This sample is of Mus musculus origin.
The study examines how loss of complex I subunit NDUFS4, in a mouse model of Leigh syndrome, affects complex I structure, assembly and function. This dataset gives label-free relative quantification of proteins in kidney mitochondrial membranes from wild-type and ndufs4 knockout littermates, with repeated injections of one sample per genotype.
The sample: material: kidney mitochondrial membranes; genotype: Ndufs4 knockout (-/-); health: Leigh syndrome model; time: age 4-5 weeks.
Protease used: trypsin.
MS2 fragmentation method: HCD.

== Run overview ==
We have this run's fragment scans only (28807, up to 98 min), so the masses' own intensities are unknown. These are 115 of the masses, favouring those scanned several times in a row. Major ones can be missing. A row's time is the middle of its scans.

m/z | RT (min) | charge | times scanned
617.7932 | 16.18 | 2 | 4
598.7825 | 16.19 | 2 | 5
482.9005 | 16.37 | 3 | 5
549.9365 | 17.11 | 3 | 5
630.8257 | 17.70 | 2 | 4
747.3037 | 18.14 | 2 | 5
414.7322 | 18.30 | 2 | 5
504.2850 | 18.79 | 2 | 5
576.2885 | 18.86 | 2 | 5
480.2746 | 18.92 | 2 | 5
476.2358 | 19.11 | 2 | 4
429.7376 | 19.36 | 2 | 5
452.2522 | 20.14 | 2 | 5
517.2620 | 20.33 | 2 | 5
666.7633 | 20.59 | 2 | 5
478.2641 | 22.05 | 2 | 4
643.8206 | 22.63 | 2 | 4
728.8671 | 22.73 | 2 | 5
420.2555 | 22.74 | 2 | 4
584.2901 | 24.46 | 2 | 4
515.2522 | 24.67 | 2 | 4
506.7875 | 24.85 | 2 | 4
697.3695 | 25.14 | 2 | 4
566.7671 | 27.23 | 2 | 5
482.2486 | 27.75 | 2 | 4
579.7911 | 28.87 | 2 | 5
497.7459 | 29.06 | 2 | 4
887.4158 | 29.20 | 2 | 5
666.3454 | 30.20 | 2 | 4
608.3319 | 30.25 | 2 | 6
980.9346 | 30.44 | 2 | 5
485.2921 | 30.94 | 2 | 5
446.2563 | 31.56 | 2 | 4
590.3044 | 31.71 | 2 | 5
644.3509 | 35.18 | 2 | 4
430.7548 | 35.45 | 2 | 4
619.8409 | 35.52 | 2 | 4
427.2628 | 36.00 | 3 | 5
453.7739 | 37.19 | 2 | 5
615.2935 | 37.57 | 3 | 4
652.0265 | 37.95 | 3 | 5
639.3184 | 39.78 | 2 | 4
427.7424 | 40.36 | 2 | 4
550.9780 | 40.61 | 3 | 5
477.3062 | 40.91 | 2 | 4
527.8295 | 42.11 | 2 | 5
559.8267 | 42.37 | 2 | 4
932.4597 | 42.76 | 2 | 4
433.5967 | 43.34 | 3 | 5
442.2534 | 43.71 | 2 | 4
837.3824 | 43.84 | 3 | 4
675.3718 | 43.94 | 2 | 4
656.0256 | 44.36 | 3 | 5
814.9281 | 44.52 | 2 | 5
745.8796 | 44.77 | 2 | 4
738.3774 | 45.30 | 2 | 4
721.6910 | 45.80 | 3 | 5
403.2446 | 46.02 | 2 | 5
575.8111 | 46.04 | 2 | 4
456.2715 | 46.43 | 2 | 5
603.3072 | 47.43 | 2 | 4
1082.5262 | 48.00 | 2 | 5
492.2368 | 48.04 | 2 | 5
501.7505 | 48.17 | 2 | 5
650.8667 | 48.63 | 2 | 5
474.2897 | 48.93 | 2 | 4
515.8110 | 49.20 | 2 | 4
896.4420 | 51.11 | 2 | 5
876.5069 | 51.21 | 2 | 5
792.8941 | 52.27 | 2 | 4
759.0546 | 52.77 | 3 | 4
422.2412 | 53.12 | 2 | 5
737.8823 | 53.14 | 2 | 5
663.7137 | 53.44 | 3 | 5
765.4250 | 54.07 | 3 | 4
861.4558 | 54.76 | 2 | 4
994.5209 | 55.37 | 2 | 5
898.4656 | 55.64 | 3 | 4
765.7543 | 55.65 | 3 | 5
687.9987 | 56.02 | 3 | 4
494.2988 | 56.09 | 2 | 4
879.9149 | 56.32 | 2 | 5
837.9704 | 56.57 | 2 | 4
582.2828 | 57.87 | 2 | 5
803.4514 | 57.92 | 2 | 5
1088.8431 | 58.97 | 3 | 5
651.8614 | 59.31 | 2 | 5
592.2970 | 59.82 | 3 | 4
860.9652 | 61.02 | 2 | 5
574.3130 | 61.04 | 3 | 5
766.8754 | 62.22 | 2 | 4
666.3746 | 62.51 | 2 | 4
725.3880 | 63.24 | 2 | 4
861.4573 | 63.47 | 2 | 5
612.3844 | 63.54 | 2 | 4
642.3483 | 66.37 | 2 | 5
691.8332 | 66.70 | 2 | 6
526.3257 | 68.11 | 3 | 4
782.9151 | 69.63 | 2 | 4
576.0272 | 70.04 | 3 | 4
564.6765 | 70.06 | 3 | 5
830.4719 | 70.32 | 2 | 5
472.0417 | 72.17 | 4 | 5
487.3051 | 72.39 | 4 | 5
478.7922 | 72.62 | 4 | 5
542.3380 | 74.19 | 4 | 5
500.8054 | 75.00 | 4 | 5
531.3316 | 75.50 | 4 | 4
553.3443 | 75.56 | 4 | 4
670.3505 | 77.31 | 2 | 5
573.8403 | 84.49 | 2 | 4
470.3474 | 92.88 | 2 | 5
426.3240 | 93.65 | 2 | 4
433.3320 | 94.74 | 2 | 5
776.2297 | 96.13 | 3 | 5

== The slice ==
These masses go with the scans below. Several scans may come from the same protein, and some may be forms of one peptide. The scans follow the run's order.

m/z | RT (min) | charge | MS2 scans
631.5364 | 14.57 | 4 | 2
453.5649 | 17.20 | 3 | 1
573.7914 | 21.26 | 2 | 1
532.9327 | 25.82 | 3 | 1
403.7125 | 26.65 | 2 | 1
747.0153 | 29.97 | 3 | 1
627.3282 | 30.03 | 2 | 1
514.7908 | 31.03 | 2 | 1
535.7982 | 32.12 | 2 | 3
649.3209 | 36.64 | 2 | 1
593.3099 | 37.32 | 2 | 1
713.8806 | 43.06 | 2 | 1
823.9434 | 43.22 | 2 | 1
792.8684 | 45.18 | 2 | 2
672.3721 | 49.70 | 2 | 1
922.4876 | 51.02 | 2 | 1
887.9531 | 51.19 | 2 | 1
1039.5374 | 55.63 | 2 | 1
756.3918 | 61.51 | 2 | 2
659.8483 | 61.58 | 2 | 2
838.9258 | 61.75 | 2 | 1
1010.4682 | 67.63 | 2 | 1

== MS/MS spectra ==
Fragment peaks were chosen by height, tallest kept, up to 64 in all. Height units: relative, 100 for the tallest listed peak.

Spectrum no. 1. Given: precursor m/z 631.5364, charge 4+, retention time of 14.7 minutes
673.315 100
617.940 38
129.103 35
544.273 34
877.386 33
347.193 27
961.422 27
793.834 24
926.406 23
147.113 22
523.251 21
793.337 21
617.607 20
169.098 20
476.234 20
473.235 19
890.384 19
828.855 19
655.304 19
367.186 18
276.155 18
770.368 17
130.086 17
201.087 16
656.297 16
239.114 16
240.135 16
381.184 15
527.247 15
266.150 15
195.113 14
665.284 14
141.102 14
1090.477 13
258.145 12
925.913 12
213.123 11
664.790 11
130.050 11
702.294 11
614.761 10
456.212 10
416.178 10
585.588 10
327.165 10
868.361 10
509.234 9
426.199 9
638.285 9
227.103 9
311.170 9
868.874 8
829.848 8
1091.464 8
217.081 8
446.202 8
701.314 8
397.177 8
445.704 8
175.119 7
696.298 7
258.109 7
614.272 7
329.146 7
Fragment annotation: 147.113 y_1, 276.155 y_2, 347.193 y_3, 476.234 y_4, 890.384 y_8, 961.422 y_9, 664.790 y_12^2, 793.337 y_15^2, 828.855 y_16^2, 877.386 y_17^2, 925.913 y_18^2, 617.607 y_18^3, 473.235 b_4, 544.273 b_5, 673.315 b_6, 770.368 b_7, 129.103 y_1-H2O, 130.086 y_1-NH3, 258.145 y_2-H2O, 701.314 y_6-NH3, 868.874 y_17-NH3^2, 327.165 b_3-H2O, 456.212 b_4-NH3, 527.247 b_5-NH3, 655.304 b_6-H2O, 141.102 internal-PA-CO, 169.098 internal-PA, 195.113 internal-PP, 201.087 internal-AE, 217.081 internal-SE, 227.103 internal-EP, 239.114 internal-TH, 240.135 internal-PAA, 258.109 internal-EQ, 266.150 internal-PPA, 311.170 internal-PAAA, 329.146 internal-EQA, 416.178 internal-SEQA, 426.199 internal-QAEP, 523.251 internal-PPAAAD, 617.940 y_18^3+i, 793.834 y_15^2+i
Peptide call: KSEQAEPPAAADTHEAGDQNEAEK
ID confidence: high, 99%

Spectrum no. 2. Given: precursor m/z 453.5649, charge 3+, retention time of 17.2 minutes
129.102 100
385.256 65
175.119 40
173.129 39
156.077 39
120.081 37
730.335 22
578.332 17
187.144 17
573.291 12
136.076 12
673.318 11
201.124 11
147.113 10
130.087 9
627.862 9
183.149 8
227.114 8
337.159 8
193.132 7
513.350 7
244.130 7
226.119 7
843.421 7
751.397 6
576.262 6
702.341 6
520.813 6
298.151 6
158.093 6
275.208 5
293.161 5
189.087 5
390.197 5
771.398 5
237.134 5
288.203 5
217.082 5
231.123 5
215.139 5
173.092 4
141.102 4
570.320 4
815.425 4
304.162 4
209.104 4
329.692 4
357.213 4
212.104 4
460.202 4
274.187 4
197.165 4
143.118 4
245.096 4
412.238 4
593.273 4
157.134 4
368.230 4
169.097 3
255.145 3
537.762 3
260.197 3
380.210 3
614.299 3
Fragment annotation: 147.113 y_1, 390.197 y_3, 576.262 y_5, 673.318 y_6, 337.159 y_6^2, 217.082 b_2, 460.202 b_4, 573.291 b_5, 129.102 y_1-H2O, 130.087 y_1-NH3, 189.087 a_2
Peptide call: SEDKLIPADNEK
ID confidence: fairly high, 90%

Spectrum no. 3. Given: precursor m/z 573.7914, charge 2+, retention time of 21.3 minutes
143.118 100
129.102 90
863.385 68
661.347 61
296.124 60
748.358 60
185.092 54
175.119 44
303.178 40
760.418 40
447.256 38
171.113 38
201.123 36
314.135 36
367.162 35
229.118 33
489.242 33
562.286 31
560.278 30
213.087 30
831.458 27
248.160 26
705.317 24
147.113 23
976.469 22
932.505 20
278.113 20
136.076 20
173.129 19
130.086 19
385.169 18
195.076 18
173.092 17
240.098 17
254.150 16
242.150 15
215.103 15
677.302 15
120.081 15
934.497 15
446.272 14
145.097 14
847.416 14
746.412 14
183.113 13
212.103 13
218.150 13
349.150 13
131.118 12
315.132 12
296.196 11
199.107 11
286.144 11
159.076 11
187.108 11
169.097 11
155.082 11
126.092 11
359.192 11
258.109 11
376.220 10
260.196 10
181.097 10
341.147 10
Fragment annotation: 175.119 y_1, 303.178 y_2, 489.242 y_4, 560.278 y_5, 748.358 y_7, 863.385 y_8, 976.469 y_9, 171.113 b_2, 143.118 a_2, 240.098 internal-AGE-H2O, 258.109 internal-AGE, 315.132 internal-GEQ
Peptide call: GIIDSTAGEQR
ID confidence: high, 99%

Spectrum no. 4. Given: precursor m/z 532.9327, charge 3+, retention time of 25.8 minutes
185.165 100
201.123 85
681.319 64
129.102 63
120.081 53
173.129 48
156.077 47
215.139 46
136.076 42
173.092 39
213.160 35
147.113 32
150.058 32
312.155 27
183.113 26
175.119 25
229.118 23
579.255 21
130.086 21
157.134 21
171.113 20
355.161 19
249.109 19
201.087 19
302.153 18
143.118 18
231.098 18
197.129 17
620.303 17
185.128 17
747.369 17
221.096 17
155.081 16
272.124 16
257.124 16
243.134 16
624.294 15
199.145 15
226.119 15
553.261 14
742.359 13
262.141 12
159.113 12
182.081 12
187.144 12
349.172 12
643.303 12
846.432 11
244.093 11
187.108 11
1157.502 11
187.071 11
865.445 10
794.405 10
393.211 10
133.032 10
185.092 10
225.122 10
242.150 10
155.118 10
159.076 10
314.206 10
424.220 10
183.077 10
Fragment annotation: 156.077 y_1, 257.124 y_2, 643.303 y_5, 213.160 b_2, 185.165 a_2, 314.206 a_3
Peptide call: LVEVNGENVEKETH
ID confidence: medium, 75%

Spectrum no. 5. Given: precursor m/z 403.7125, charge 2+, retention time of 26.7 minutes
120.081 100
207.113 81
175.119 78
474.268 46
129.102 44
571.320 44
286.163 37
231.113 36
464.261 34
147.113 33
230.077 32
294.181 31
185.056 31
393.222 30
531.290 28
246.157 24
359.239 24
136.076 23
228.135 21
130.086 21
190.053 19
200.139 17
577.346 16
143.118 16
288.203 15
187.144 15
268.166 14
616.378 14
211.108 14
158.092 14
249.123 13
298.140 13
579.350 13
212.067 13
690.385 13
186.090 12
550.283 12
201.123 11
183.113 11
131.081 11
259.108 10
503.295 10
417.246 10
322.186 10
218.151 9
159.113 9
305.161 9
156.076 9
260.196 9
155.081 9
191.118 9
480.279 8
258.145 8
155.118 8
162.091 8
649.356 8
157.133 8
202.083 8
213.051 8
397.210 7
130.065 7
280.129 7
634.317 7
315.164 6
Fragment annotation: 175.119 y_1, 322.186 y_2, 393.222 y_3, 464.261 y_4, 577.346 y_5, 230.077 b_2, 158.092 y_1-NH3, 305.161 y_2-NH3, 212.067 b_2-H2O, 213.051 b_2-NH3, 202.083 a_2, 315.164 a_3, 120.081 immonium F
Peptide call: DNLAAFR
ID confidence: high, 99%

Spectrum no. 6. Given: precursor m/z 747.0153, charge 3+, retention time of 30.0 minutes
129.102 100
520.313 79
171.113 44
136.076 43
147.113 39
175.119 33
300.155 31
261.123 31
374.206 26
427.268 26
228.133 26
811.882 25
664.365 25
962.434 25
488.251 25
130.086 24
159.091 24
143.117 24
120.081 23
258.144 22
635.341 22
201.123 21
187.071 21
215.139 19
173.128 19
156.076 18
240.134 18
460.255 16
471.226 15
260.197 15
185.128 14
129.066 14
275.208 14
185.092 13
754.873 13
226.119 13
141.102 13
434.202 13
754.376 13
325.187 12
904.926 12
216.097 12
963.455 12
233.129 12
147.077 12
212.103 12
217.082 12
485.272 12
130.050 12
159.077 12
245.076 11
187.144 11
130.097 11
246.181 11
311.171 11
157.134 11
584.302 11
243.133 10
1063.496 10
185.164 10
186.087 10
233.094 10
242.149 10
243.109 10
Fragment annotation: 147.113 y_1, 275.208 y_2, 664.365 y_5, 754.376 y_13^2, 811.882 y_14^2, 904.926 y_15^2, 171.113 b_2, 300.155 b_3, 129.102 y_1-H2O, 130.086 y_1-NH3, 143.117 a_2, 136.076 immonium Y, 159.091 immonium W, 754.873 y_13^2+i
Peptide call: LGEMWN[+0.9840]NTAADDKQPYEKK
ID confidence: medium, 70%
Other possibilities: LGEMWNN[+0.9840]TAADDKQPYEKK (very low, 25%)
Positional isomers that this scan does not fully resolve.

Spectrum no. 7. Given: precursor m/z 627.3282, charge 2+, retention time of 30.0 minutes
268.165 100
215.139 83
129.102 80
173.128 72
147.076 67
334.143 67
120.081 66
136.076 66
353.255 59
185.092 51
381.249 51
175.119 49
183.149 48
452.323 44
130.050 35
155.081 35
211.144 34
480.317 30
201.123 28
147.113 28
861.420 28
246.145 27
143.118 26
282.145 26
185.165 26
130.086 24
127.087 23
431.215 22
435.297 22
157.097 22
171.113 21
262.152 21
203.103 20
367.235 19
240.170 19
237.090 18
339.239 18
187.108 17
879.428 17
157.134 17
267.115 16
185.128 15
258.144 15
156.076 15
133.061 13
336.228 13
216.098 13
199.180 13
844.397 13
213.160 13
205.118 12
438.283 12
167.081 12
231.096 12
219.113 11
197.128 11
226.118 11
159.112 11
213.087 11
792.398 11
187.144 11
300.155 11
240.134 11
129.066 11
Fragment annotation: 205.118 y_2, 792.398 b_7, 879.428 b_8, 187.108 y_2-H2O, 258.144 y_3-H2O, 861.420 b_8-H2O, 431.215 b_8-H2O^2
Peptide call: QNHVVDVSVAVS
ID confidence: low, 55%

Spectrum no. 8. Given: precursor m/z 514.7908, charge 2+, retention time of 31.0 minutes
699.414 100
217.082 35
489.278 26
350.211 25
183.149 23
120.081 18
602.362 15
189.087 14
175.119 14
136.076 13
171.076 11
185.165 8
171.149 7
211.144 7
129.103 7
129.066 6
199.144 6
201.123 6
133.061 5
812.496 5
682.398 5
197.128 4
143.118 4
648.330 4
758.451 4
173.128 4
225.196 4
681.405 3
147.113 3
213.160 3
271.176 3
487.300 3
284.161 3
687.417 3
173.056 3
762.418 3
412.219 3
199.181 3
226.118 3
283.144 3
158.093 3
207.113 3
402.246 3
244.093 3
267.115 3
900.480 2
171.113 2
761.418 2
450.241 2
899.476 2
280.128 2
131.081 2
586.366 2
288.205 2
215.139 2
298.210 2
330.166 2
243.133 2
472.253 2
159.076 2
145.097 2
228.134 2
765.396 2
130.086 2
Fragment annotation: 175.119 y_1, 288.205 y_2, 402.246 y_3, 489.278 y_4, 602.362 y_5, 699.414 y_6, 350.211 y_6^2, 812.496 y_7, 217.082 b_2, 330.166 b_3, 158.093 y_1-NH3, 271.176 y_2-NH3, 472.253 y_4-NH3, 681.405 y_6-H2O, 189.087 a_2, 173.128 internal-IS-CO, 183.149 internal-IP-CO, 201.123 internal-IS, 211.144 internal-IP, 228.134 internal-NI, 412.219 internal-PISN
Peptide call: TDIPISNIR
ID confidence: high, 99%

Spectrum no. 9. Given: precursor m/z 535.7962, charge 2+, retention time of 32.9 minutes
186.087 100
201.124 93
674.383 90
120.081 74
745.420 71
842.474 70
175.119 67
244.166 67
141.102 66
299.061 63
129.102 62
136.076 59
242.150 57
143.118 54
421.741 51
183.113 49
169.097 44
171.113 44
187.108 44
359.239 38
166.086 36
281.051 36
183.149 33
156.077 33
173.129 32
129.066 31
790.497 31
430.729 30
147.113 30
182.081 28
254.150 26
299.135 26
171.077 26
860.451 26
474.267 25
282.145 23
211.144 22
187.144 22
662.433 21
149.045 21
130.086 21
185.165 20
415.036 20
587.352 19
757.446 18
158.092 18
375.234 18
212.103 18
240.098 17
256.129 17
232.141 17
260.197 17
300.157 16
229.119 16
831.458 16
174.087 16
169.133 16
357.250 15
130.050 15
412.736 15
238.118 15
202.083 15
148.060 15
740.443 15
Fragment annotation: 175.119 y_1, 359.239 y_3, 474.267 y_4, 587.352 y_5, 674.383 y_6, 745.420 y_7, 842.474 y_8, 421.741 y_8^2, 229.119 b_2, 158.092 y_1-NH3, 412.736 y_8-H2O^2, 201.124 a_2, 238.118 internal-PAS-H2O, 256.129 internal-PAS, 300.157 internal-IDA
Peptide call: EVPASIDALR
ID confidence: high, 99%

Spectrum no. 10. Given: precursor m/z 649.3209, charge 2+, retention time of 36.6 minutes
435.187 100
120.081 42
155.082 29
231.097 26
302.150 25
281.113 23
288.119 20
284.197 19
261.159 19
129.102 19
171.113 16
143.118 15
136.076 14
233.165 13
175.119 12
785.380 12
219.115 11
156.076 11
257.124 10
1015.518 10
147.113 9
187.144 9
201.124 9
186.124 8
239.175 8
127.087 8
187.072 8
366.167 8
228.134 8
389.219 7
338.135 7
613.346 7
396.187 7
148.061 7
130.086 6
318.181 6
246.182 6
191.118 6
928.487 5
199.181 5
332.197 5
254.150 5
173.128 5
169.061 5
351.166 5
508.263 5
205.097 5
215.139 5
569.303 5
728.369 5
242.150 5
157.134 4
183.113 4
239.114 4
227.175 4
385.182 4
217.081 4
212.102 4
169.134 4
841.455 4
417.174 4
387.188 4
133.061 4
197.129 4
Fragment annotation: 156.076 y_1, 257.124 y_2, 385.182 y_3, 569.303 y_5, 785.380 y_7, 187.072 b_2, 239.114 y_2-H2O, 169.061 b_2-H2O, 396.187 b_4-H2O
Peptide call: EGLNVSEALQTH
ID confidence: fairly high, 85%

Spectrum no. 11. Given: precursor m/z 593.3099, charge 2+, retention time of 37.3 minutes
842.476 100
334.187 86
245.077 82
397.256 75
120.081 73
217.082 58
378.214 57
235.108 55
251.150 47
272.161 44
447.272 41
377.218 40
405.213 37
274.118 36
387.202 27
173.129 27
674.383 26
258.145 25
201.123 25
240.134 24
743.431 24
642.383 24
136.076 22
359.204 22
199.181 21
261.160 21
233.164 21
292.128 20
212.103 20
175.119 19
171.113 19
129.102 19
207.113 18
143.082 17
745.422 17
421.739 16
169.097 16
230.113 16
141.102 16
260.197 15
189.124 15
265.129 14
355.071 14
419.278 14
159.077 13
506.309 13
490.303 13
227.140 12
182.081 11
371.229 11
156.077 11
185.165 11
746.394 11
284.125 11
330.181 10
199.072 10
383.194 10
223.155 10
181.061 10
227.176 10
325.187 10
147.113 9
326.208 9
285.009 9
Compared with scan 9, this peptide measures about 115.03 Da heavier. The peaks in common include that scan's y_1, y_6, y_7, y_8 and y_8^2.
Fragment annotation: 175.119 y_1, 674.383 y_6, 745.422 y_7, 842.476 y_8, 421.739 y_8^2, 245.077 b_2, 217.082 a_2
Peptide call: DEVPASIDALR
ID confidence: high, 99%

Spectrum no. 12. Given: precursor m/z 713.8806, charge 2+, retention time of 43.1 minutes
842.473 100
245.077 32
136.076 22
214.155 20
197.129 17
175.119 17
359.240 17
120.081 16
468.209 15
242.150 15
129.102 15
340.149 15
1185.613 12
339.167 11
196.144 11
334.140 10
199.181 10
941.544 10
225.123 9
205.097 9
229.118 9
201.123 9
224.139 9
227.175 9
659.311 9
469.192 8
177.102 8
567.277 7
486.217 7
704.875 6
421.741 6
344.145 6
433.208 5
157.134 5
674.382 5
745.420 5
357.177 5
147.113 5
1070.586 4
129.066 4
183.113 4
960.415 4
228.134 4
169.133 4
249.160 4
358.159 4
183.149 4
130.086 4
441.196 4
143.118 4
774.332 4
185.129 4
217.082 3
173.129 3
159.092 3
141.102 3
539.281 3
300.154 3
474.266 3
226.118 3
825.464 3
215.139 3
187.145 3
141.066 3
Relative to scan 11, this peptide measures about 241.14 Da heavier. The peaks in common include scan 11's y_1, y_6, y_7, y_8 and y_8^2. Moved by the same mass: that scan's b_2 to 486.217 (b_4 here).
Fragment annotation: 175.119 y_1, 359.240 y_3, 474.266 y_4, 674.382 y_6, 745.420 y_7, 842.473 y_8, 421.741 y_8^2, 941.544 y_9, 1070.586 y_10, 1185.613 y_11, 242.150 b_2, 357.177 b_3, 486.217 b_4, 224.139 b_2-H2O, 225.123 b_2-NH3, 339.167 b_3-H2O, 340.149 b_3-NH3, 468.209 b_4-H2O, 469.192 b_4-NH3, 567.277 b_5-H2O, 214.155 a_2, 704.875 p-H2O^2, 157.134 internal-AL-CO, 169.133 internal-VP-CO, 173.129 internal-SI-CO, 183.113 internal-SI-H2O, 185.129 internal-AL, 197.129 internal-VP, 201.123 internal-SI, 217.082 internal-DE-CO, 229.118 internal-LD, 245.077 internal-DE, 300.154 internal-IDA, 344.145 internal-DEV, 358.159 internal-LDE, 441.196 internal-DEVP
Peptide call: QLDEVPASIDALR
ID confidence: high, 99%

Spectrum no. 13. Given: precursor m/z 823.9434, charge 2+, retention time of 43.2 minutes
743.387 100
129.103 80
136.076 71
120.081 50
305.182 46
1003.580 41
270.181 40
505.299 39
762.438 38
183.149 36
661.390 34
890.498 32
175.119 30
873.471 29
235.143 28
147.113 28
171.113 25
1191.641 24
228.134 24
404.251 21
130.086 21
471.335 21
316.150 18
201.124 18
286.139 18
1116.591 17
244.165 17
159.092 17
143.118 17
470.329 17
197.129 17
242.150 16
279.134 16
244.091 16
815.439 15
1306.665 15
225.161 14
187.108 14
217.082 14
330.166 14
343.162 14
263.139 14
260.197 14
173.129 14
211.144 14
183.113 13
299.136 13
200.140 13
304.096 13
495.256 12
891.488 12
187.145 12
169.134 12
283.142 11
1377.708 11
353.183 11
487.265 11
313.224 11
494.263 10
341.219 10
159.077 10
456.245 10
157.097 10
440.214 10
Fragment annotation: 147.113 y_1, 305.182 y_3, 404.251 y_4, 505.299 y_5, 661.390 y_7, 762.438 y_8, 890.498 y_9, 1003.580 y_10, 1191.641 y_12, 1306.665 y_13, 1377.708 y_14, 171.113 b_2, 270.181 b_3, 341.219 b_4, 456.245 b_5, 129.103 y_1-H2O, 130.086 y_1-NH3, 873.471 y_9-NH3, 495.256 b_6-H2O, 143.118 a_2, 313.224 a_4, 815.439 p-NH3^2, 228.134 internal-GVA, 286.139 internal-VAD, 304.096 internal-DGM, 343.162 internal-GVAD
Peptide call: LGVADGMLQTGVTVGTK
ID confidence: high, 99%

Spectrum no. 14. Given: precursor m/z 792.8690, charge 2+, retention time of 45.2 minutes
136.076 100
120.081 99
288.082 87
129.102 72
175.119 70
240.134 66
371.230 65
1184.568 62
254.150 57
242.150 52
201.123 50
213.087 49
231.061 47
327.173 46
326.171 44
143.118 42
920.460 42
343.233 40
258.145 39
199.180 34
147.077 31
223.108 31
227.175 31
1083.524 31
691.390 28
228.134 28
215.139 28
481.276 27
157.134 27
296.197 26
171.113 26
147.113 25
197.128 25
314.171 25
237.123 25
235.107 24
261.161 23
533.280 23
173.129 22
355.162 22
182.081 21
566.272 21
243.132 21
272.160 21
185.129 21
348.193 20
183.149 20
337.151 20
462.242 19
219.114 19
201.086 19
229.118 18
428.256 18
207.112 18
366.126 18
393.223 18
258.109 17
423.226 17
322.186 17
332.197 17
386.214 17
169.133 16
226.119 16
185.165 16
Against scan 5, the neutral mass is about 778.31 Da heavier. The peaks in common include scan 5's y_1, y_2 and y_3.
Fragment annotation: 175.119 y_1, 322.186 y_2, 393.223 y_3, 691.390 y_6, 920.460 y_8, 1083.524 y_9, 1184.568 y_10, 231.061 b_2, 288.082 b_3, 254.150 internal-GIT-H2O, 272.160 internal-GIT, 120.081 immonium F, 136.076 immonium Y
Peptide call: DDGITYNDNLAAFR
ID confidence: high, 99%

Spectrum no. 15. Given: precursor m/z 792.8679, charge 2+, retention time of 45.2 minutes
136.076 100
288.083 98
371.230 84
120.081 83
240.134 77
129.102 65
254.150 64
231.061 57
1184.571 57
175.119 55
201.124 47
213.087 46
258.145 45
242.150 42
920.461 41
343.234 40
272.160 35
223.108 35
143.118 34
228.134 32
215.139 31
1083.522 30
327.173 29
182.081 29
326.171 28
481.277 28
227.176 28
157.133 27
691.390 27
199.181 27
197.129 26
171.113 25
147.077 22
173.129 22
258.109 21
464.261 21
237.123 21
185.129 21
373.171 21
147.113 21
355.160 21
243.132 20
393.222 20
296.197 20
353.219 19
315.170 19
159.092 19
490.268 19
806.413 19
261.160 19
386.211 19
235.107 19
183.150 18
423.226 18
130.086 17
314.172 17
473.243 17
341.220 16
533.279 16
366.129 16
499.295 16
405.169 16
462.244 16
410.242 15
Same precursor as scan 14 and at about the same time. Shared peaks include scan 14's b_2, b_3, y_1, y_3, y_6, y_8, y_9 and y_10.
Fragment annotation: 175.119 y_1, 393.222 y_3, 464.261 y_4, 691.390 y_6, 806.413 y_7, 920.461 y_8, 1083.522 y_9, 1184.571 y_10, 231.061 b_2, 288.083 b_3, 254.150 internal-GIT-H2O, 272.160 internal-GIT, 120.081 immonium F, 136.076 immonium Y
Peptide call: DDGITYNDNLAAFR
ID confidence: high, 99%

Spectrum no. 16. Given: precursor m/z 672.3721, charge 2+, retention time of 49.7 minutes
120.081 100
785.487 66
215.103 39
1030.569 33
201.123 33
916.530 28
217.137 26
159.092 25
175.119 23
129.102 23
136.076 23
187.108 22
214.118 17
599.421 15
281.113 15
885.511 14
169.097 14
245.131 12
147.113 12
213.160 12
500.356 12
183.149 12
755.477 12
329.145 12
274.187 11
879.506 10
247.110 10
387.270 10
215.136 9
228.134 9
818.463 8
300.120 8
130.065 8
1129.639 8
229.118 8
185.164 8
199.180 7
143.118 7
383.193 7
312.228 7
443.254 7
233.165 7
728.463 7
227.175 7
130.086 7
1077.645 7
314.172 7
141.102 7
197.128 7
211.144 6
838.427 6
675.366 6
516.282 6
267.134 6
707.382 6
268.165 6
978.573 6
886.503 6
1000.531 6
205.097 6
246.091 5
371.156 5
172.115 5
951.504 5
Fragment annotation: 175.119 y_1, 274.187 y_2, 387.270 y_3, 500.356 y_4, 599.421 y_5, 728.463 y_6, 785.487 y_7, 916.530 y_8, 1030.569 y_9, 1129.639 y_10, 215.103 b_2, 314.172 b_3, 187.108 a_2, 329.145 internal-DVN
Peptide call: VDVNMGEVLLVR
ID confidence: high, 99%

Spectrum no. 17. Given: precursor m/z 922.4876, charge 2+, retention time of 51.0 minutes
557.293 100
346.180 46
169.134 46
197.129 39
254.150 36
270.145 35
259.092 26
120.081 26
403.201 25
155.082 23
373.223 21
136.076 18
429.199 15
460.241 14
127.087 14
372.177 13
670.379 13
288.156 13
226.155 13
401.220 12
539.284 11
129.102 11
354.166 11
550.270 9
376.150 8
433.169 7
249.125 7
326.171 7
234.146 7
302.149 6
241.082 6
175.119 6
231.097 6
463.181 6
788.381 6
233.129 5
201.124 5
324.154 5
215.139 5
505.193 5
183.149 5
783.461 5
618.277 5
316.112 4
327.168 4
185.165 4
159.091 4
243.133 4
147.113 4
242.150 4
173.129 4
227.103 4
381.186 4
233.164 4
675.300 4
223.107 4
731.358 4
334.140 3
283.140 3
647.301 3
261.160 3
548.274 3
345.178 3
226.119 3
Fragment annotation: 147.113 y_1, 234.146 y_2, 460.241 y_4, 557.293 y_5, 670.379 y_6, 783.461 y_7, 288.156 b_3, 129.102 y_1-H2O, 345.178 y_3-H2O, 539.284 y_5-H2O, 270.145 b_3-H2O, 254.150 internal-VGP, 324.154 internal-PPE, 376.150 internal-PYD, 433.169 internal-GPYD, 505.193 internal-PYDE, 618.277 internal-PYDEI, 731.358 internal-PYDEII, 136.076 immonium Y
Peptide call: SSIVGPYDEIILPPESK
ID confidence: fairly high, 90%

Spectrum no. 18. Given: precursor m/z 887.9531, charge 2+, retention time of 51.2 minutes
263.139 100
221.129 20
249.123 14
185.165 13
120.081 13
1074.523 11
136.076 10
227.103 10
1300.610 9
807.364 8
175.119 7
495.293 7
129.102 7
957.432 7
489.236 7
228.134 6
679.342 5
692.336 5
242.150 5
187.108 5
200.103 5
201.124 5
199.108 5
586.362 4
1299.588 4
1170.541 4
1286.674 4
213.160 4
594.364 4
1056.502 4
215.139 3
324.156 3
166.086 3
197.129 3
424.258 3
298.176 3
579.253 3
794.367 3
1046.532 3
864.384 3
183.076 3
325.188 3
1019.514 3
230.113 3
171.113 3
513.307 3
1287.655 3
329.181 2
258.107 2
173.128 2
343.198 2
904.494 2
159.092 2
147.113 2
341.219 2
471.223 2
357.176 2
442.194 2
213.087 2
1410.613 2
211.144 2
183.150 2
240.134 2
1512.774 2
Fragment annotation: 166.086 y_1, 263.139 y_2, 489.236 y_4, 213.160 b_2, 904.494 b_8, 1019.514 b_9, 1286.674 b_12, 1512.774 b_14, 471.223 y_4-H2O, 185.165 a_2, 298.176 internal-IPS, 324.156 internal-PEP, 442.194 internal-PSQE, 579.253 internal-PSQEH, 692.336 internal-PSQEHL, 120.081 immonium F
Peptide call: VIPSQEHLDGPLPEPF
ID confidence: medium, 75%

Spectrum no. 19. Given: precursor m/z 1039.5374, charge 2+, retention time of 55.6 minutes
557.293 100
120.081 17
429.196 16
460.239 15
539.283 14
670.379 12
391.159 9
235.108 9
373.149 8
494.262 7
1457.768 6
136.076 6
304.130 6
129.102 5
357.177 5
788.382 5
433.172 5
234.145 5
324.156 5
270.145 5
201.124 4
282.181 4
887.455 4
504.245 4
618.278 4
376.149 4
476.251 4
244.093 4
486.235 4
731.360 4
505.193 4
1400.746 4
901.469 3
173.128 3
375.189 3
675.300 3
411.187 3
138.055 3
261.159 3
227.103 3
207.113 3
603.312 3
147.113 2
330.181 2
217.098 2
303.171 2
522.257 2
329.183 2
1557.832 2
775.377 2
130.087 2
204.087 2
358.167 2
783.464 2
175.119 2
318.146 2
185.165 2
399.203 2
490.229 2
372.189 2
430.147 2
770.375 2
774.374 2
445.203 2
Compared with scan 17, this peptide measures about 234.10 Da heavier. Recurring here: scan 17's y_1, y_2, y_4, y_5, y_6 and y_7. Moved by the same mass: scan 17's b_3 to 522.257 (b_5 here).
Fragment annotation: 147.113 y_1, 234.145 y_2, 460.239 y_4, 557.293 y_5, 670.379 y_6, 783.464 y_7, 1400.746 y_12, 1457.768 y_13, 235.108 b_2, 522.257 b_5, 129.102 y_1-H2O, 130.087 y_1-NH3, 539.283 y_5-H2O, 217.098 b_2-H2O, 304.130 b_3-H2O, 391.159 b_4-H2O, 504.245 b_5-H2O, 603.312 b_6-H2O, 207.113 a_2, 494.262 a_5, 173.128 internal-SI-CO, 201.124 internal-SI, 227.103 internal-PE, 318.146 internal-GPY, 324.156 internal-PPE, 375.189 internal-SSSI, 376.149 internal-PYD, 411.187 internal-PPES, 433.172 internal-GPYD, 505.193 internal-PYDE, 618.278 internal-PYDEI, 731.360 internal-PYDEII, 120.081 immonium F, 136.076 immonium Y
Peptide call: FSSSIVGPYDEIILPPESK
ID confidence: high, 99%

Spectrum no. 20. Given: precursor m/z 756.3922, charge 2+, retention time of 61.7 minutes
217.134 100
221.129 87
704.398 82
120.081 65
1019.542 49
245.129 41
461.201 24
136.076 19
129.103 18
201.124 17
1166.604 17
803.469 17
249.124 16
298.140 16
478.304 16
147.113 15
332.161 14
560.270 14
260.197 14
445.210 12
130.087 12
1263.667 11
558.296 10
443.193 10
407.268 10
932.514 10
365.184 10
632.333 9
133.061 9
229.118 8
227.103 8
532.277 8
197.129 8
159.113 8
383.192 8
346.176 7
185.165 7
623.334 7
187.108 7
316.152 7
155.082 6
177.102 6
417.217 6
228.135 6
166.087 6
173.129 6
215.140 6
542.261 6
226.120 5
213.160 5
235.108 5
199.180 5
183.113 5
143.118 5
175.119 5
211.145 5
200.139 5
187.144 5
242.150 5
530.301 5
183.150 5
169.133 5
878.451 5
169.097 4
Fragment annotation: 147.113 y_1, 260.197 y_2, 407.268 y_3, 478.304 y_4, 704.398 y_6, 803.469 y_7, 932.514 y_8, 1019.542 y_9, 1166.604 y_10, 1263.667 y_11, 632.333 y_11^2, 249.124 b_2, 346.176 b_3, 129.103 y_1-H2O, 130.087 y_1-NH3, 623.334 y_11-H2O^2, 221.129 a_2, 169.133 internal-VP-CO, 197.129 internal-VP, 201.124 internal-EV-CO, 217.134 internal-FP-CO, 227.103 internal-PE, 229.118 internal-EV, 235.108 internal-FS, 245.129 internal-FP, 298.140 internal-PEA, 316.152 internal-SEV, 332.161 internal-PFS, 445.210 internal-PEAF, 461.201 internal-PFSE, 558.296 internal-PEAFL, 560.270 internal-PFSEV, 120.081 immonium F
Peptide call: TFPFSEVPEAFLK
ID confidence: high, 99%

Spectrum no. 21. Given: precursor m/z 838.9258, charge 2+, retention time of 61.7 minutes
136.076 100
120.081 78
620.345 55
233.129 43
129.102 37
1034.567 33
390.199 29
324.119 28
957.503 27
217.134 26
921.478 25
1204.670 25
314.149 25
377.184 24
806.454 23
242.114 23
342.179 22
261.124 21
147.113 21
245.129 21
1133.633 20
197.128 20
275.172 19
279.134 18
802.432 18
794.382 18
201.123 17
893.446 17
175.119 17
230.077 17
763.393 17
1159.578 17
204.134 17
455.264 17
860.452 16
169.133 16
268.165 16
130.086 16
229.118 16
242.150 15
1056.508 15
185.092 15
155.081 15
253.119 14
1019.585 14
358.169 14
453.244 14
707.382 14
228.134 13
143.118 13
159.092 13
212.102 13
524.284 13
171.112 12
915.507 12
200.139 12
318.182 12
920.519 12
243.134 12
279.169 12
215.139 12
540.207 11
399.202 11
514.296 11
Fragment annotation: 147.113 y_1, 204.134 y_2, 275.172 y_3, 390.199 y_4, 802.432 y_8, 915.507 y_9, 1159.578 y_11, 242.114 b_3, 129.102 y_1-H2O, 130.086 y_1-NH3, 136.076 immonium Y
Peptide call: SGPYLDEIAELVDAGK
ID confidence: high, 99%

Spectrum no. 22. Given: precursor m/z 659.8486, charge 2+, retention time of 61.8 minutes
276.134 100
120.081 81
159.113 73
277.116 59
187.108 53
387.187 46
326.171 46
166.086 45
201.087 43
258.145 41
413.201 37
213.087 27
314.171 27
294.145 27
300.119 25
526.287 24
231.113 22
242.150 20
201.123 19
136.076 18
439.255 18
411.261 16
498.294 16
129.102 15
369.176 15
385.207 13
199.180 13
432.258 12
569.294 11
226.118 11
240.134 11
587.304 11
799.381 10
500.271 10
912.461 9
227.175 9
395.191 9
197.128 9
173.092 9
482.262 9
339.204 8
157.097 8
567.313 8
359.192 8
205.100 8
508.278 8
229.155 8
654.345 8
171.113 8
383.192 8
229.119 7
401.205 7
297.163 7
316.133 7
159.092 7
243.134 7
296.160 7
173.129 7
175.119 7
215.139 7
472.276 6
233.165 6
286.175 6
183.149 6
Fragment annotation: 166.086 y_1, 294.145 y_2, 187.108 b_2, 258.145 b_3, 387.187 b_4, 500.271 b_5, 587.304 b_6, 799.381 b_8, 912.461 b_9, 276.134 y_2-H2O, 277.116 y_2-NH3, 240.134 b_3-H2O, 369.176 b_4-H2O, 482.262 b_5-H2O, 569.294 b_6-H2O, 159.113 a_2, 359.192 a_4, 472.276 a_5, 171.113 internal-VA, 173.092 internal-AE-CO, 173.129 internal-IS-CO, 199.180 internal-LI-CO, 201.087 internal-AE, 201.123 internal-IS, 213.087 internal-PD, 215.139 internal-EI-CO, 227.175 internal-LI, 229.119 internal-DL, 242.150 internal-IQ, 243.134 internal-EI, 296.160 internal-AEI-H2O, 300.119 internal-SPD, 314.171 internal-AEI, 326.171 internal-PDL, 401.205 internal-AEIS, 413.201 internal-ISPD, 439.255 internal-PDLI, 567.313 internal-PDLIQ, 120.081 immonium F
Peptide call: SVAEISPDLIQF
ID confidence: high, 99%

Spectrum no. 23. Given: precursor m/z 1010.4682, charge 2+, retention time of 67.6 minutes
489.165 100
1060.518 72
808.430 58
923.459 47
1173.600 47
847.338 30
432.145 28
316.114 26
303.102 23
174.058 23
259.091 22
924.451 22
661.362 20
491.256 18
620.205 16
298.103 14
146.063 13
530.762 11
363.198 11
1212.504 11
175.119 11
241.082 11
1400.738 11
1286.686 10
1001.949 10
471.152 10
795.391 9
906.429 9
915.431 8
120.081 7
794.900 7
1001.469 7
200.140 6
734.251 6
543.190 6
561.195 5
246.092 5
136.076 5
Fragment annotation: 175.119 y_1, 363.198 y_3, 491.256 y_4, 661.362 y_6, 808.430 y_7, 923.459 y_8, 1060.518 y_9, 530.762 y_9^2, 1173.600 y_10, 1286.686 y_11, 1400.738 y_12, 794.900 y_14^2, 174.058 b_1, 303.102 b_2, 432.145 b_3, 489.165 b_4, 620.205 b_5, 734.251 b_6, 847.338 b_7, 1212.504 b_10, 906.429 y_8-NH3, 915.431 y_16-NH3^2, 471.152 b_4-H2O, 146.063 a_1, 1001.469 p-H2O^2, 1001.949 p-NH3^2, 241.082 internal-EE-H2O, 246.092 internal-MN, 259.091 internal-EE, 298.103 internal-EEG-H2O, 316.114 internal-EEG, 120.081 immonium F
Peptide call: [+42.0106]-MEEGMNILHDFGIQSTR
ID confidence: high, 99%

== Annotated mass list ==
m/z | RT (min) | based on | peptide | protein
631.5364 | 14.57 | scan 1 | KSEQAEPPAAADTHEAGDQNEAEK | Nherf1
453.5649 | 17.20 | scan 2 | SEDKLIPADNEK | Dlat
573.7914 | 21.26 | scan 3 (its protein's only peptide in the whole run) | GIIDSTAGEQR | Atp2b4 (rests on one peptide)
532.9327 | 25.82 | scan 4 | LVEVNGENVEKETH (uncertain) | Nherf1, if the peptide is right
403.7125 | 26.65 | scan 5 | DNLAAFR | Hao2
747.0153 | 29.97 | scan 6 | LGEMWN[+0.9840]NTAADDKQPYEKK (site uncertain) | Hmgb1
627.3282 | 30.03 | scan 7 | QNHVVDVSVAVS (uncertain) | Dlat, if the peptide is right
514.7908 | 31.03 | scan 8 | TDIPISNIR | Dlat
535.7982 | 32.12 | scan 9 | EVPASIDALR | Hao2
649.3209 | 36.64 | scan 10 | EGLNVSEALQTH | Slc12a3
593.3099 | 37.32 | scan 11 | DEVPASIDALR | Hao2
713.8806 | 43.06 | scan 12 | QLDEVPASIDALR | Hao2
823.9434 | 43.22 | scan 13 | LGVADGMLQTGVTVGTK | Rtn4ip1
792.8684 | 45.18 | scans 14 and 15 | DDGITYNDNLAAFR | Hao2
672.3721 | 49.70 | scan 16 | VDVNMGEVLLVR | Dlat
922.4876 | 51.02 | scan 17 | SSIVGPYDEIILPPESK | Fahd2a
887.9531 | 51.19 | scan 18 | VIPSQEHLDGPLPEPF (uncertain) | Nherf1, if the peptide is right
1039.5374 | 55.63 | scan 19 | FSSSIVGPYDEIILPPESK | Fahd2a
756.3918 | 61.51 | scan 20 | TFPFSEVPEAFLK | Rtn4ip1
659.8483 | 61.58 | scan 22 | SVAEISPDLIQF | Hao2
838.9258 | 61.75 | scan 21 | SGPYLDEIAELVDAGK | Rtn4ip1
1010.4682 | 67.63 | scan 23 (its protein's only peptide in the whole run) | [+42.0106]-MEEGMNILHDFGIQSTR | G6pc1 (rests on one peptide)

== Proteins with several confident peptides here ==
- Scans 2, 8 and 16: 3 peptides of Dihydrolipoyllysine-residue acetyltransferase component of pyruvate dehydrogenase complex, mitochondrial (Dlat, Q8BMF4). These scans cover residues 416-424, 445-456 and 588-599 of its 642 residues. Scan 7 may belong here too.
- Scans 5, 9, 11, 12, 14, 15 and 22: 6 peptides of 2-Hydroxyacid oxidase 2 (Hao2, Q9NYQ2). These scans cover residues 30-43, 252-264 and 339-350 of its 353 residues.
- Scans 13, 20 and 21: 3 peptides of NAD(P)H oxidoreductase RTN4IP1, mitochondrial (Rtn4ip1, Q924D0). These scans cover residues 311-327, 346-361 and 369-381 of its 396 residues.
- Scans 17 and 19: 2 peptides of Oxaloacetate tautomerase Fahd2a, mitochondrial (Fahd2a, Q3TC72). These scans cover residues 136-154 of its 313 residues.